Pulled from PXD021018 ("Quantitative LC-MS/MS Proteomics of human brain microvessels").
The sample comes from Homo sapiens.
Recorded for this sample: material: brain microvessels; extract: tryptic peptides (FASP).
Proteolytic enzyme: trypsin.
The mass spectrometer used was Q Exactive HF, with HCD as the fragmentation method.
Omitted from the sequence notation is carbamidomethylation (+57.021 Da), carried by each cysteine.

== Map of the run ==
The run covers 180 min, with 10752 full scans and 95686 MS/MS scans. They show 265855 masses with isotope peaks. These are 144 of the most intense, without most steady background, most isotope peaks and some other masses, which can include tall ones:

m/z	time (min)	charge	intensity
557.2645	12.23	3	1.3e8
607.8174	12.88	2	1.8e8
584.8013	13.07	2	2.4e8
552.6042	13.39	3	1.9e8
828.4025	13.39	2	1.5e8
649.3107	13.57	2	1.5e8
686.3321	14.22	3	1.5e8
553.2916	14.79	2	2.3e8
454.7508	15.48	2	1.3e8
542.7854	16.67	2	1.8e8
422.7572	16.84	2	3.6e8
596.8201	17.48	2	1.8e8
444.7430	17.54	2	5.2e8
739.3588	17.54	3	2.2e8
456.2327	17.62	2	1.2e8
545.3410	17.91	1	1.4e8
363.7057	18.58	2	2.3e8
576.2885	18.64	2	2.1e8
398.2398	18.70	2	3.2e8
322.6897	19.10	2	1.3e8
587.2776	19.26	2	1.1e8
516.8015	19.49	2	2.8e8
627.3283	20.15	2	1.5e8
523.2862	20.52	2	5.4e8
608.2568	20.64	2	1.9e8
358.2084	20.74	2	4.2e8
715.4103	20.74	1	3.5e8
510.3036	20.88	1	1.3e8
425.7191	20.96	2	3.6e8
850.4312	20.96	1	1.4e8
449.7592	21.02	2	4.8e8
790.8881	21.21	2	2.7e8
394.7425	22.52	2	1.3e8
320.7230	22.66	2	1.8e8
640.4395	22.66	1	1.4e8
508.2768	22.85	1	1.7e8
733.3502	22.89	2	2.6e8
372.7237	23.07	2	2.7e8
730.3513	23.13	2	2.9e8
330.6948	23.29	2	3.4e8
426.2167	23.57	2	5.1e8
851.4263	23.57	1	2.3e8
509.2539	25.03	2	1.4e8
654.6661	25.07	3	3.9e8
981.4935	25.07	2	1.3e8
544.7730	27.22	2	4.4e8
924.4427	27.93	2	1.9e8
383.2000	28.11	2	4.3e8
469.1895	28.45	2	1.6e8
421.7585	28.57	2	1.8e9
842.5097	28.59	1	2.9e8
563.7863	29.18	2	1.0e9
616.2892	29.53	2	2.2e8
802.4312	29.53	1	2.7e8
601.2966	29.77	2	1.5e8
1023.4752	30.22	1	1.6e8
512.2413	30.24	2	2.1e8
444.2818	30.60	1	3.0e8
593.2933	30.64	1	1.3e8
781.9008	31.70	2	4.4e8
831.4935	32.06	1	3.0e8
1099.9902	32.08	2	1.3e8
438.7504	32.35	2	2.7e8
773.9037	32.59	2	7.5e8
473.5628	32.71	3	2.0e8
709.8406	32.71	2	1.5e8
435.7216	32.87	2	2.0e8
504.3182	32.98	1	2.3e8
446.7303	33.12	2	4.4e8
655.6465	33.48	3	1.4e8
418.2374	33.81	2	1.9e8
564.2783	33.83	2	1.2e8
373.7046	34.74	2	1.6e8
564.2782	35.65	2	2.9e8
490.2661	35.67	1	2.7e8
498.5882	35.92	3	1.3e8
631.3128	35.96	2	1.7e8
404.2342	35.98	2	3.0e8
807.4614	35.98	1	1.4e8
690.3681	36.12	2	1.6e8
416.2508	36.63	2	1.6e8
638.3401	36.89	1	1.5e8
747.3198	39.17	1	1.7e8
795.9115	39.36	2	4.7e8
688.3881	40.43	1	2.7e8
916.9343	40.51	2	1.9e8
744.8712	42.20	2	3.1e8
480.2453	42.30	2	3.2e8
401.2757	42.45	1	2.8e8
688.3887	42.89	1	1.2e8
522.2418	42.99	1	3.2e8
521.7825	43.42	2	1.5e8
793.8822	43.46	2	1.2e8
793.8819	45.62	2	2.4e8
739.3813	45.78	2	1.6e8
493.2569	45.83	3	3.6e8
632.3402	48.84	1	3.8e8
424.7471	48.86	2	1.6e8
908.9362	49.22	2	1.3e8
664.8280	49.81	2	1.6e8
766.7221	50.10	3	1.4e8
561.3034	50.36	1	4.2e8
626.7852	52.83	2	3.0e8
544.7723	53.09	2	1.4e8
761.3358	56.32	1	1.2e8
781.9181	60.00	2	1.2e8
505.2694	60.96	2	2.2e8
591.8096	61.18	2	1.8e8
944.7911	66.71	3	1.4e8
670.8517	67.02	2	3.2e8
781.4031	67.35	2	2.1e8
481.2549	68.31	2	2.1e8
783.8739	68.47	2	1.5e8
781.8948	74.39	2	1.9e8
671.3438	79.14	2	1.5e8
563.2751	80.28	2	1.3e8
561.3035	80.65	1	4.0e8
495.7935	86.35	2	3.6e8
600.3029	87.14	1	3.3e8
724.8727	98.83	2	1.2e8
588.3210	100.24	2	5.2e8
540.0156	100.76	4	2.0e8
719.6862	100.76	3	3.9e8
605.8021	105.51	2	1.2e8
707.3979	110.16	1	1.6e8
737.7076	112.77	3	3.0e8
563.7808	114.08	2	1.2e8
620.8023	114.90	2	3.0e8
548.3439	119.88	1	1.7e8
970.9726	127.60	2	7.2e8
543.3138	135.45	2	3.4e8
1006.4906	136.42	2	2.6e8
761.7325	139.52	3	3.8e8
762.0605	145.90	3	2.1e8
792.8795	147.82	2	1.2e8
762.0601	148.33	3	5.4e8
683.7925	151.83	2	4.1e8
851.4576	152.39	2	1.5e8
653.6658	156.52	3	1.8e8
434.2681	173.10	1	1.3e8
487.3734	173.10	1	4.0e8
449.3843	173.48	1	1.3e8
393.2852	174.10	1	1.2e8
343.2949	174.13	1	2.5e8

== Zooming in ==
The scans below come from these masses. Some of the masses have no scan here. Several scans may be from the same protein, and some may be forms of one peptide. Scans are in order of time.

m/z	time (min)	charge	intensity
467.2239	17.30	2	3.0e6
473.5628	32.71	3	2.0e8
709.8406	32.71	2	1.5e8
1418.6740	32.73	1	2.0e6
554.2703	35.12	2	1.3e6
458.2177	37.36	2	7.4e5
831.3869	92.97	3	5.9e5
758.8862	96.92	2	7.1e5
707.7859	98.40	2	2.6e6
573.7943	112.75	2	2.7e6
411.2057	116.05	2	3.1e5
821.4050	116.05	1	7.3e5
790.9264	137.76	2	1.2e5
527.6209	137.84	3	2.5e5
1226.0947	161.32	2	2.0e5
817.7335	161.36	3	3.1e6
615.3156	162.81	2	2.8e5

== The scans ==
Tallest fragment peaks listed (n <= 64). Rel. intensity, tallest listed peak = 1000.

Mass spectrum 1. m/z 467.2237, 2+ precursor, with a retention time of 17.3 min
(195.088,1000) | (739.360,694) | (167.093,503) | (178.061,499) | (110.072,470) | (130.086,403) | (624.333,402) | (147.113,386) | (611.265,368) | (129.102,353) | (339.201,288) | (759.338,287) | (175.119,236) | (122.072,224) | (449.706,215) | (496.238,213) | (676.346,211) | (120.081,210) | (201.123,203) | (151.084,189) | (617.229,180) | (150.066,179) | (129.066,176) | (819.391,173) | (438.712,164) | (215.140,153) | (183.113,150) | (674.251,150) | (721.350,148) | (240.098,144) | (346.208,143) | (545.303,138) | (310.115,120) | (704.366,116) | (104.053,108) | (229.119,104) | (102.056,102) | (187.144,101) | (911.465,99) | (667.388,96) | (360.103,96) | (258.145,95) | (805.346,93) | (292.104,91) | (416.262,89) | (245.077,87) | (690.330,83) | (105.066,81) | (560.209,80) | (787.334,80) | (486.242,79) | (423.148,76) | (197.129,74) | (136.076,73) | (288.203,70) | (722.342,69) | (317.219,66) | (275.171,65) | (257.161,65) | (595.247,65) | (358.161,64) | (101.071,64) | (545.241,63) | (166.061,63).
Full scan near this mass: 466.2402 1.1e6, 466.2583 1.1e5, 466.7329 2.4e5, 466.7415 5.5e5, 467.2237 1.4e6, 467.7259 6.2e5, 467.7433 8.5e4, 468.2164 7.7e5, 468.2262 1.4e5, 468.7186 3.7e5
Peptide: GHDYSNIK
Confidence in the match: 40%
Next best: HGDYSNIK 30%; something else 30%
The peaks leave doubt about the order of one residue pair.
Peak identities, taking the likeliest candidate: 110.072: H immonium, 129.102: y1-H2O, 130.086: y1-NH3, 136.076: Y immonium, 147.113: y1, 167.093: a2, 195.088: b2, 292.104: b3-H2O, 310.115: b3, 438.712: y7++, 560.209: b5, 624.333: y5, 674.251: b6, 721.350: y6-H2O, 739.360: y6, 759.338: a7, 787.334: b7

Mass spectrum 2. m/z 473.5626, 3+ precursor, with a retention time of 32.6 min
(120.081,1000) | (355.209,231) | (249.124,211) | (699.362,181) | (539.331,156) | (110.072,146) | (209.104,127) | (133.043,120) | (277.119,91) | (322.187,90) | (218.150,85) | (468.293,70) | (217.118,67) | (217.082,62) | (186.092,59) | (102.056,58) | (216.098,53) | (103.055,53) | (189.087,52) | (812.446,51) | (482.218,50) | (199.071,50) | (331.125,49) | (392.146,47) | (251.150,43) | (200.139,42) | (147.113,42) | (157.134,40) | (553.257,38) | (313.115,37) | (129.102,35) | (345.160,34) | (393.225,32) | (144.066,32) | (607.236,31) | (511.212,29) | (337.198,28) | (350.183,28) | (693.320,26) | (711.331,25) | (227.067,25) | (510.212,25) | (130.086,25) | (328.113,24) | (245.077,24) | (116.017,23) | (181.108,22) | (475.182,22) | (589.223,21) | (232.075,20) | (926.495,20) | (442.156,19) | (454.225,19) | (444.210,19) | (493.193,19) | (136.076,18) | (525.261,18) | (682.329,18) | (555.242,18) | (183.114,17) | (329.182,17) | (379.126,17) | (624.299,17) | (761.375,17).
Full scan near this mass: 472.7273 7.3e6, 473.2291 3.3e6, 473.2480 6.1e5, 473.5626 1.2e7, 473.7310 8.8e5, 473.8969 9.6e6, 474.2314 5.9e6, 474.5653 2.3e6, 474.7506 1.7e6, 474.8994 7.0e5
Peptide: FEDTNLCAIHAK
Confidence in the match: 99%
Source protein: Histone H3.3 (H3-3A, P84243) (or a close relative)
Peak identities: 102.056: E immonium, 110.072: H immonium, 120.081: F immonium, 129.102: y1-H2O, 130.086: y1-NH3, 133.043: C(cam) immonium, 147.113: y1, 181.108: internal-HA-CO, 189.087: internal-DT-CO, 199.071: internal-DT-H2O, 200.139: y2-H2O, 209.104: internal-HA, 216.098: internal-TN, 217.082: internal-DT, 218.150: y2, 227.067: internal-ED-H2O, 232.075: internal-CA, 245.077: internal-ED, 249.124: a2, 251.150: internal-IH, 277.119: b2, 313.115: internal-DTN-H2O, 322.187: internal-AIH, 329.182: internal-TNL, 331.125: internal-DTN, 337.198: y3-H2O, 345.160: internal-LCA, 350.183: y6++, 355.209: y3, 392.146: b3, 393.225: internal-AIHA, 444.210: internal-DTNL, 468.293: y4, 475.182: b4-H2O, 482.218: internal-CAIH, 493.193: b4, 539.331: y5, 589.223: b5-H2O, 607.236: b5, 682.329: y6-NH3, 699.362: y6, 812.446: y7, 926.495: y8

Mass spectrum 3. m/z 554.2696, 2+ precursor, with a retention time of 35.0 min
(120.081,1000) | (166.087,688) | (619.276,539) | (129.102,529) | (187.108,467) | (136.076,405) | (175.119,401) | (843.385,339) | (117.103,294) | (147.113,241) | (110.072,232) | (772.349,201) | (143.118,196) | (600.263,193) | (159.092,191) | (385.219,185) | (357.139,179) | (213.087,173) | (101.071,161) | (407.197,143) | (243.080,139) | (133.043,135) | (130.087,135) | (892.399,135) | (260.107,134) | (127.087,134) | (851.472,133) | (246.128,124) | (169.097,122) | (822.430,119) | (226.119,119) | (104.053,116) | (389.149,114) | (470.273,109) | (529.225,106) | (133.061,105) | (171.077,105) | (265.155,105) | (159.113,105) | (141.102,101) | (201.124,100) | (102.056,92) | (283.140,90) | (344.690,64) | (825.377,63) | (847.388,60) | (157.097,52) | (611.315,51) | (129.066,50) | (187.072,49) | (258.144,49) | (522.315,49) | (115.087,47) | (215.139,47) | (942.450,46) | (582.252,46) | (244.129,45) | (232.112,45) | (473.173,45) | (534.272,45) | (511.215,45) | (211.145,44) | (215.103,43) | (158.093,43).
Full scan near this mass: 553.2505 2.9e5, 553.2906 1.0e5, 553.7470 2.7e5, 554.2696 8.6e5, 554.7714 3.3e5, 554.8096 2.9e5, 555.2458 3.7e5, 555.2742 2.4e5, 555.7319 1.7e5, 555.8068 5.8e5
Peptide: DKPSGDTAAVF
Confidence in the match: 99%
Source protein: X-ray repair cross-complementing protein 5 (XRCC5, P13010)
Peak identities: 120.081: F immonium, 166.087: y1, 226.119: b2-H2O, 244.129: b2, 265.155: y2, 357.139: internal-PSGD, 529.225: internal-PSGDTA, 582.252: b6-H2O, 600.263: b6, 772.349: b8, 825.377: b9-H2O, 843.385: b9, 942.450: b10

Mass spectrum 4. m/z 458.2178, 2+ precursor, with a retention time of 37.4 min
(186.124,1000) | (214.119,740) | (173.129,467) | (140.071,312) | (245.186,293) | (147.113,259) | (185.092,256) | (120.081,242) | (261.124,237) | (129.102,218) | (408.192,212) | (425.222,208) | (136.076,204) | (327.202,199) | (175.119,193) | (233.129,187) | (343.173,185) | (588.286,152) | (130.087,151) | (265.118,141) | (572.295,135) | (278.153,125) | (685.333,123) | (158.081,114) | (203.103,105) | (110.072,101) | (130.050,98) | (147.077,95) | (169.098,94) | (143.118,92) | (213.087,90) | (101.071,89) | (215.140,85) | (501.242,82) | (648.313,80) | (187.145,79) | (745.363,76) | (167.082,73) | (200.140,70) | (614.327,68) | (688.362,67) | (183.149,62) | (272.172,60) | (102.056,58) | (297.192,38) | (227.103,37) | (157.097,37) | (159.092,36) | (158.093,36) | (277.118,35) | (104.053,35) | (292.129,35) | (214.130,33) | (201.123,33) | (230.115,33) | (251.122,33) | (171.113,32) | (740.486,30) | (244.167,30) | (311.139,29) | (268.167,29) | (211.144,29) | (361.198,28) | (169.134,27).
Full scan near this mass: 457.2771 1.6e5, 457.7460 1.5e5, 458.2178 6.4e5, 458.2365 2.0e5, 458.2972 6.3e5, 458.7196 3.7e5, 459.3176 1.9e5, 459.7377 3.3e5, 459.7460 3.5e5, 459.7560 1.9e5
Peptide: ETPYFMK
Confidence in the match: 99%
Source protein: X-ray repair cross-complementing protein 5 (XRCC5, P13010)
Peak identities: 102.056: a1, 104.053: M immonium, 120.081: F immonium, 129.102: y1-H2O, 130.087: y1-NH3, 136.076: Y immonium, 147.113: y1, 203.103: a2, 213.087: b2-H2O, 261.124: y2-NH3, 278.153: y2, 343.173: y5++, 408.192: y3-NH3, 425.222: y3, 588.286: y4, 685.333: y5

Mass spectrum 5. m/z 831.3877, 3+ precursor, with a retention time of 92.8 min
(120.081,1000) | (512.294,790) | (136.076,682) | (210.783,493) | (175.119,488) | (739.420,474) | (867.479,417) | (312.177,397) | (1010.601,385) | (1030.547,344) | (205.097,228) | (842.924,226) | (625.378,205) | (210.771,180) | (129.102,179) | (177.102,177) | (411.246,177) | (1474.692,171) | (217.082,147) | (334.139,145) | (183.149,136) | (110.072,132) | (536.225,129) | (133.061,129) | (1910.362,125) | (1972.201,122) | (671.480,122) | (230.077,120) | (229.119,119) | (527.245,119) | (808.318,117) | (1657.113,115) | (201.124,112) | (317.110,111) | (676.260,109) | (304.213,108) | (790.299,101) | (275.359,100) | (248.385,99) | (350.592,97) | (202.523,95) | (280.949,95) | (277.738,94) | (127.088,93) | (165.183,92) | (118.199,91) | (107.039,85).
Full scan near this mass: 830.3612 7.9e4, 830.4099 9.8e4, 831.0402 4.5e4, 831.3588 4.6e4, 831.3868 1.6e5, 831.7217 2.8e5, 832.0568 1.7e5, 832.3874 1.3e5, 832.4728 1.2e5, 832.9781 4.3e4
Peptide: FGTDGTDNPLSGGDQYQNITVHR
Confidence in the match: 99%
Source protein: X-ray repair cross-complementing protein 5 (XRCC5, P13010)
Peak identities: 110.072: H immonium, 120.081: F immonium, 136.076: Y immonium, 175.119: y1, 177.102: a2, 201.124: internal-LS, 205.097: b2, 217.082: internal-TD, 230.077: internal-DN, 312.177: y2, 317.110: internal-SGGD, 411.246: y3, 512.294: y4, 527.245: internal-PLSGGD, 625.378: y5, 676.260: b7-H2O, 739.420: y6, 790.299: b8-H2O, 808.318: b8, 842.924: y15++, 867.479: y7, 1030.547: y8, 1474.692: y13

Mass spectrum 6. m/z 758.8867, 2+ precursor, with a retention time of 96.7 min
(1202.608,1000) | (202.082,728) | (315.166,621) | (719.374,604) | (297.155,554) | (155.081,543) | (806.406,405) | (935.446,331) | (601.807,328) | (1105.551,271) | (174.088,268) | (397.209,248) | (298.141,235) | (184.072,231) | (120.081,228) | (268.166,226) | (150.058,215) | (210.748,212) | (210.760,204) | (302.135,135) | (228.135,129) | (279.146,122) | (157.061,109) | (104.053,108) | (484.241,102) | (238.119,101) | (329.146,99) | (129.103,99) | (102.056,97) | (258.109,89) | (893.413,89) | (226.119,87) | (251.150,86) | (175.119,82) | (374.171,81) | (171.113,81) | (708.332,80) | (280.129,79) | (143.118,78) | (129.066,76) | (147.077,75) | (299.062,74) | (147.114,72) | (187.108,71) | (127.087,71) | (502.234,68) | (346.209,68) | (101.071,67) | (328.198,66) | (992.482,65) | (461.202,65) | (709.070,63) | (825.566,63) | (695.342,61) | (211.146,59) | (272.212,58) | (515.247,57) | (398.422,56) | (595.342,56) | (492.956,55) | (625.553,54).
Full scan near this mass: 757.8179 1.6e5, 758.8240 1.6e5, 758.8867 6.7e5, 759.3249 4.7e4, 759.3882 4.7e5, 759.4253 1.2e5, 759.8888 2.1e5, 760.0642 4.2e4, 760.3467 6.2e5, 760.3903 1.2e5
Peptide: NSIPGIESPFEQAK
Confidence in the match: 99%
Source protein: X-ray repair cross-complementing protein 5 (XRCC5, P13010)
Peak identities: 101.071: Q immonium, 102.056: E immonium, 120.081: F immonium, 127.087: internal-PG-CO, 129.103: y1-H2O, 143.118: internal-GI-CO, 147.114: y1, 155.081: internal-PG, 171.113: internal-GI, 174.088: a2, 184.072: b2-H2O, 202.082: b2, 211.146: internal-IP, 258.109: internal-EQ, 268.166: internal-IPG, 297.155: b3-H2O, 298.141: b3-NH3, 315.166: b3, 328.198: y3-H2O, 329.146: internal-EQA, 346.209: y3, 374.171: internal-PFE, 397.209: internal-PGIE, 461.202: internal-ESPF, 484.241: internal-PGIES, 502.234: internal-PFEQ, 601.807: y11++, 719.374: y6, 806.406: y7, 935.446: y8, 1105.551: y10, 1202.608: y11

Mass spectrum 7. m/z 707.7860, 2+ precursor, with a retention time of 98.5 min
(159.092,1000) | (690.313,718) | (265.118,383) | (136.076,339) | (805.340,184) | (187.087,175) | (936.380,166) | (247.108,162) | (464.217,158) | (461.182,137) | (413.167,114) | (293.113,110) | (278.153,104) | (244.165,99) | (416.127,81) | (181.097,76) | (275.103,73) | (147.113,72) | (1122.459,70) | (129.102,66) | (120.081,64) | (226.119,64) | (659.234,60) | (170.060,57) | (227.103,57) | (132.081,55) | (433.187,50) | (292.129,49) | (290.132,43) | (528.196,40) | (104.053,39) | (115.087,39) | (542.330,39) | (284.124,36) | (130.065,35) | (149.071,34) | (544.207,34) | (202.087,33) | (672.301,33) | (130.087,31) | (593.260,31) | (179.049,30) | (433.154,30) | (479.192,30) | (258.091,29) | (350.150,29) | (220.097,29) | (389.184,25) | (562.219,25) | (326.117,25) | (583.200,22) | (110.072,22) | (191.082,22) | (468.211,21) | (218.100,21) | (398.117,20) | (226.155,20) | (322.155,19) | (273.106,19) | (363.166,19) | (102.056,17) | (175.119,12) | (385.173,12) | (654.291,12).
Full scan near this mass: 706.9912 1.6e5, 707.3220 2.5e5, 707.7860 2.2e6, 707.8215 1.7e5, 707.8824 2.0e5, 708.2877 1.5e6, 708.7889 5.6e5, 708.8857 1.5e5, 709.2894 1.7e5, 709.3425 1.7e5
Peptide: EYWMDPEGEMK
Confidence in the match: 99%
Source protein: Activated RNA polymerase II transcriptional coactivator p15 (SUB1, P53999)
Peak identities: 102.056: a1, 104.053: M immonium, 129.102: y1-H2O, 130.087: y1-NH3, 136.076: Y immonium, 147.113: y1, 159.092: W immonium, 227.103: internal-PE, 265.118: a2, 275.103: b2-H2O, 278.153: y2, 284.124: internal-PEG, 293.113: b2, 322.155: internal-YW-CO, 350.150: internal-YW, 389.184: y3-H2O, 413.167: internal-PEGE, 433.154: internal-WMD, 461.182: b3-H2O, 464.217: y4, 479.192: b3, 544.207: internal-PEGEM, 593.260: y5, 672.301: y6-H2O, 690.313: y6, 805.340: y7, 936.380: y8, 1122.459: y9

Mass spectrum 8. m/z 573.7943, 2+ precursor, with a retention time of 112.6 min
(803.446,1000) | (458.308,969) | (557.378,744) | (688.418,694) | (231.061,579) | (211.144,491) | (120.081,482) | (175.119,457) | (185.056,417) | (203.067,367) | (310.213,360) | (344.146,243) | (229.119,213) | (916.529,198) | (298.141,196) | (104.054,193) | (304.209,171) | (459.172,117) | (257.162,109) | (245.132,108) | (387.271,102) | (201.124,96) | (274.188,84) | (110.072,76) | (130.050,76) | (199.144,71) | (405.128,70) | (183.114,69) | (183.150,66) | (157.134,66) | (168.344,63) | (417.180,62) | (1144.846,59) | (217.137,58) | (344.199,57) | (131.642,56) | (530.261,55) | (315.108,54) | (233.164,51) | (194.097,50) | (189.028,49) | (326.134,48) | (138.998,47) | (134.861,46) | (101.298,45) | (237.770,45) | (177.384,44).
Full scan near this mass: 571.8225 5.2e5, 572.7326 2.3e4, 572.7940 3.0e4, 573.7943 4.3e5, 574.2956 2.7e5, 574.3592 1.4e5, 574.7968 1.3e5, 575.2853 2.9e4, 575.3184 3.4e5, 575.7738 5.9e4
Peptide: DDLDMVAIVR
Confidence in the match: 99%
Source protein: X-ray repair cross-complementing protein 5 (XRCC5, P13010)
Peak identities: 104.054: M immonium, 175.119: y1, 201.124: internal-DL-CO, 203.067: a2, 229.119: internal-DL, 231.061: b2, 257.162: y2-NH3, 274.188: y2, 326.134: b3-H2O, 344.146: b3, 387.271: y3, 417.180: internal-DMVA, 458.308: y4, 459.172: b4, 557.378: y5, 688.418: y6, 803.446: y7, 916.529: y8

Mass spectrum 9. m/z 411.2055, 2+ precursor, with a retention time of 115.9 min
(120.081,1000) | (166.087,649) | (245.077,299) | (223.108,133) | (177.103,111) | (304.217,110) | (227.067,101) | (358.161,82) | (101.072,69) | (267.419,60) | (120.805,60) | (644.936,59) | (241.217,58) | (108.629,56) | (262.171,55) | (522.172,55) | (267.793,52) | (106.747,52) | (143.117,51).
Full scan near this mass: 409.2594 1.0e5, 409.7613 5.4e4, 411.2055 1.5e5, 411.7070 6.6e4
Peptide: EDIIQGF
Confidence in the match: 95%
Source protein: X-ray repair cross-complementing protein 5 (XRCC5, P13010)
Peak identities: 101.072: Q immonium, 120.081: F immonium, 166.087: y1, 223.108: y2, 227.067: b2-H2O, 245.077: b2, 358.161: b3

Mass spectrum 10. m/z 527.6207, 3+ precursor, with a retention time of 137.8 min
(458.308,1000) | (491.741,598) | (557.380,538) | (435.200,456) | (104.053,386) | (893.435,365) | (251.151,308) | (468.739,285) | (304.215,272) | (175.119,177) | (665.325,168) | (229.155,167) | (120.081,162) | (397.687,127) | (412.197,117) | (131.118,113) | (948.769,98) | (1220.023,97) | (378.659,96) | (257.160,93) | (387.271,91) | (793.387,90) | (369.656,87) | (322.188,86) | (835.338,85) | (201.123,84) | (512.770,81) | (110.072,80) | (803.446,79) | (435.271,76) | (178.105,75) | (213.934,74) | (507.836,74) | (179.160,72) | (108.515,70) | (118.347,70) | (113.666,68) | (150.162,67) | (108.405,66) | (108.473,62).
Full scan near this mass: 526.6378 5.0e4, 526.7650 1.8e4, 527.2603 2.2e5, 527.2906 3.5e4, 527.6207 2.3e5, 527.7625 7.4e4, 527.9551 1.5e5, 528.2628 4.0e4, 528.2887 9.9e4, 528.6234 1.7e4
Compared with scan 8, the neutral mass is about 434.27 Da heavier. Shared peaks include scan 8's y1, y3, y4, y5 and y7. Moved by the same mass: scan 8's b2 to 665.325 (b6 here), b4 to 893.435 (b8 here).
Peptide: IHALDDLDMVAIVR
Confidence in the match: 99%
Source protein: X-ray repair cross-complementing protein 5 (XRCC5, P13010)
Peak identities: 104.053: M immonium, 110.072: H immonium, 175.119: y1, 251.151: b2, 257.160: y2-NH3, 322.188: b3, 387.271: y3, 435.271: b4, 458.308: y4, 557.380: y5, 665.325: b6, 803.446: y7, 893.435: b8

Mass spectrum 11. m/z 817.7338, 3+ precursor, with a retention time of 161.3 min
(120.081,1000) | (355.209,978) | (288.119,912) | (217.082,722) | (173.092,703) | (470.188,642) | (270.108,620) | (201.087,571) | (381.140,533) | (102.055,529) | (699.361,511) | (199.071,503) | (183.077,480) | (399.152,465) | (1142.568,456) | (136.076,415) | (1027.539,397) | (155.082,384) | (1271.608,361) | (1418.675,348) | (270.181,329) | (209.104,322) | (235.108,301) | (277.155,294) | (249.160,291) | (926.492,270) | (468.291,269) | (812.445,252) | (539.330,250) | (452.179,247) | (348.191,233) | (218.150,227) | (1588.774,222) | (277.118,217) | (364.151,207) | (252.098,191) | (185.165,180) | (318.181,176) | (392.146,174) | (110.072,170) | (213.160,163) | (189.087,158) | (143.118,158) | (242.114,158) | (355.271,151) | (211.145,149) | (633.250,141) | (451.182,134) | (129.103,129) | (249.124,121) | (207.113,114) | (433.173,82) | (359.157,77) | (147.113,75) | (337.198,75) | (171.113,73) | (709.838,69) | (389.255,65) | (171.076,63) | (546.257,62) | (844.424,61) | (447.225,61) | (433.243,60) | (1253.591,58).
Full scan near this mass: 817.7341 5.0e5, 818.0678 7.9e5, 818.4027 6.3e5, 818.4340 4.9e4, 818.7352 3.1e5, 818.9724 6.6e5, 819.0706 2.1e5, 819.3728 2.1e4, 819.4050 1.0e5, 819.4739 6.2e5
Against scan 2, this peptide measures about 1032.51 Da heavier. The peaks in common include that scan's y1, y2, y3, y4, y5, y6, y7 and y8.
Peptide: EASEAYLVGLFEDTNLCAIHAK
Confidence in the match: 99%
Source protein: Histone H3.3 (H3-3A, P84243) (or a close relative)
Peak identities: 102.055: a1, 110.072: H immonium, 120.081: F immonium, 129.103: y1-H2O, 136.076: Y immonium, 143.118: internal-GL-CO, 147.113: y1, 171.113: internal-GL, 173.092: a2, 183.077: b2-H2O, 185.165: internal-LV-CO, 189.087: internal-SE-CO, 199.071: internal-SE-H2O, 201.087: b2, 207.113: internal-AY-CO, 209.104: internal-HA, 213.160: internal-LV, 217.082: internal-SE, 218.150: y2, 235.108: internal-AY, 249.124: internal-FE-CO, 249.160: internal-YL-CO, 270.108: b3-H2O, 270.181: internal-LVG, 277.118: internal-FE, 277.155: internal-YL, 288.119: b3, 318.181: internal-GLF, 337.198: y3-H2O, 348.191: internal-AYL, 355.209: y3, 359.157: internal-ASEA, 364.151: internal-EAY, 392.146: internal-FED, 399.152: b4-H2O, 433.243: internal-YLVG, 447.225: internal-GLFE, 451.182: internal-SEAY, 468.291: y4, 470.188: b5-H2O, 539.330: y5, 633.250: b6-H2O, 699.361: y6, 709.838: y12++, 812.445: y7, 844.424: y15++, 926.492: y8, 1027.539: y9, 1142.568: y10, 1253.591: y11-H2O, 1271.608: y11, 1418.675: y12, 1588.774: y14

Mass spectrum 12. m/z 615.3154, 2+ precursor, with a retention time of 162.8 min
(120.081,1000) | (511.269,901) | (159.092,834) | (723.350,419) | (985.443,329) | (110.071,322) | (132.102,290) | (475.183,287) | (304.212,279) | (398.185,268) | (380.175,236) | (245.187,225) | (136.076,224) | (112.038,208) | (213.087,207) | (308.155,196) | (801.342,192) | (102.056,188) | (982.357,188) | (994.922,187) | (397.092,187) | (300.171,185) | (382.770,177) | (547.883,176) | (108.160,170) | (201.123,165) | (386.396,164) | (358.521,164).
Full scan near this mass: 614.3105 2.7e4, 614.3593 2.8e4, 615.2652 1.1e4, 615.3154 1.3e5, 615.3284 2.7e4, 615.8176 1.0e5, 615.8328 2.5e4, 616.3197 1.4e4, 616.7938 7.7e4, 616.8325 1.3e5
Peptide: HLM[Oxidation]LPDFDLL
Confidence in the match: 98%
Source protein: X-ray repair cross-complementing protein 5 (XRCC5, P13010)
Peak identities: 110.071: H immonium, 120.081: F immonium, 132.102: y1, 213.087: internal-PD, 245.187: y2, 380.175: b3-H2O, 398.185: b3, 475.183: internal-PDFD, 511.269: b4, 723.350: b6, 985.443: b8

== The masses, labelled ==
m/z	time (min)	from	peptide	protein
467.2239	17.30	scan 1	GHDYSNIK (only a guess)	-
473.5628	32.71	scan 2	FEDTNLCAIHAK	H3-3A (or a close relative)
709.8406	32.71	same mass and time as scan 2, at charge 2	FEDTNLCAIHAK	H3-3A (or a close relative)
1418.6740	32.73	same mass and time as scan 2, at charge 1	FEDTNLCAIHAK	H3-3A (or a close relative)
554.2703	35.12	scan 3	DKPSGDTAAVF	XRCC5
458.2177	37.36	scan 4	ETPYFMK	XRCC5
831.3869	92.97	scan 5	FGTDGTDNPLSGGDQYQNITVHR	XRCC5
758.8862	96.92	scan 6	NSIPGIESPFEQAK	XRCC5
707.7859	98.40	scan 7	EYWMDPEGEMK	SUB1
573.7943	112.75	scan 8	DDLDMVAIVR	XRCC5
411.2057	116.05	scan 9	EDIIQGF	XRCC5
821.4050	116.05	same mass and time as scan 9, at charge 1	EDIIQGF	XRCC5
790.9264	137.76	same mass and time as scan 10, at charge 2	IHALDDLDMVAIVR	XRCC5
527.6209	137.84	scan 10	IHALDDLDMVAIVR	XRCC5
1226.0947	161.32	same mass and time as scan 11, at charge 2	EASEAYLVGLFEDTNLCAIHAK	H3-3A (or a close relative)
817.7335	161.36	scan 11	EASEAYLVGLFEDTNLCAIHAK	H3-3A (or a close relative)
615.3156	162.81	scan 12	HLM[Oxidation]LPDFDLL	XRCC5

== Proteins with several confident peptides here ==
- Scans 2 and 11: 2 peptides of Histone H3.3 (H3-3A, P84243). These scans cover residues 95-116 of its 136 residues. Each could also come from a close relative.
- Scans 3, 4, 5, 6, 8, 9, 10 and 12: 8 peptides of X-ray repair cross-complementing protein 5 (XRCC5, P13010). These scans cover residues 22-35, 59-91, 308-314, 381-394, 628-634 and 709-719 of its 732 residues.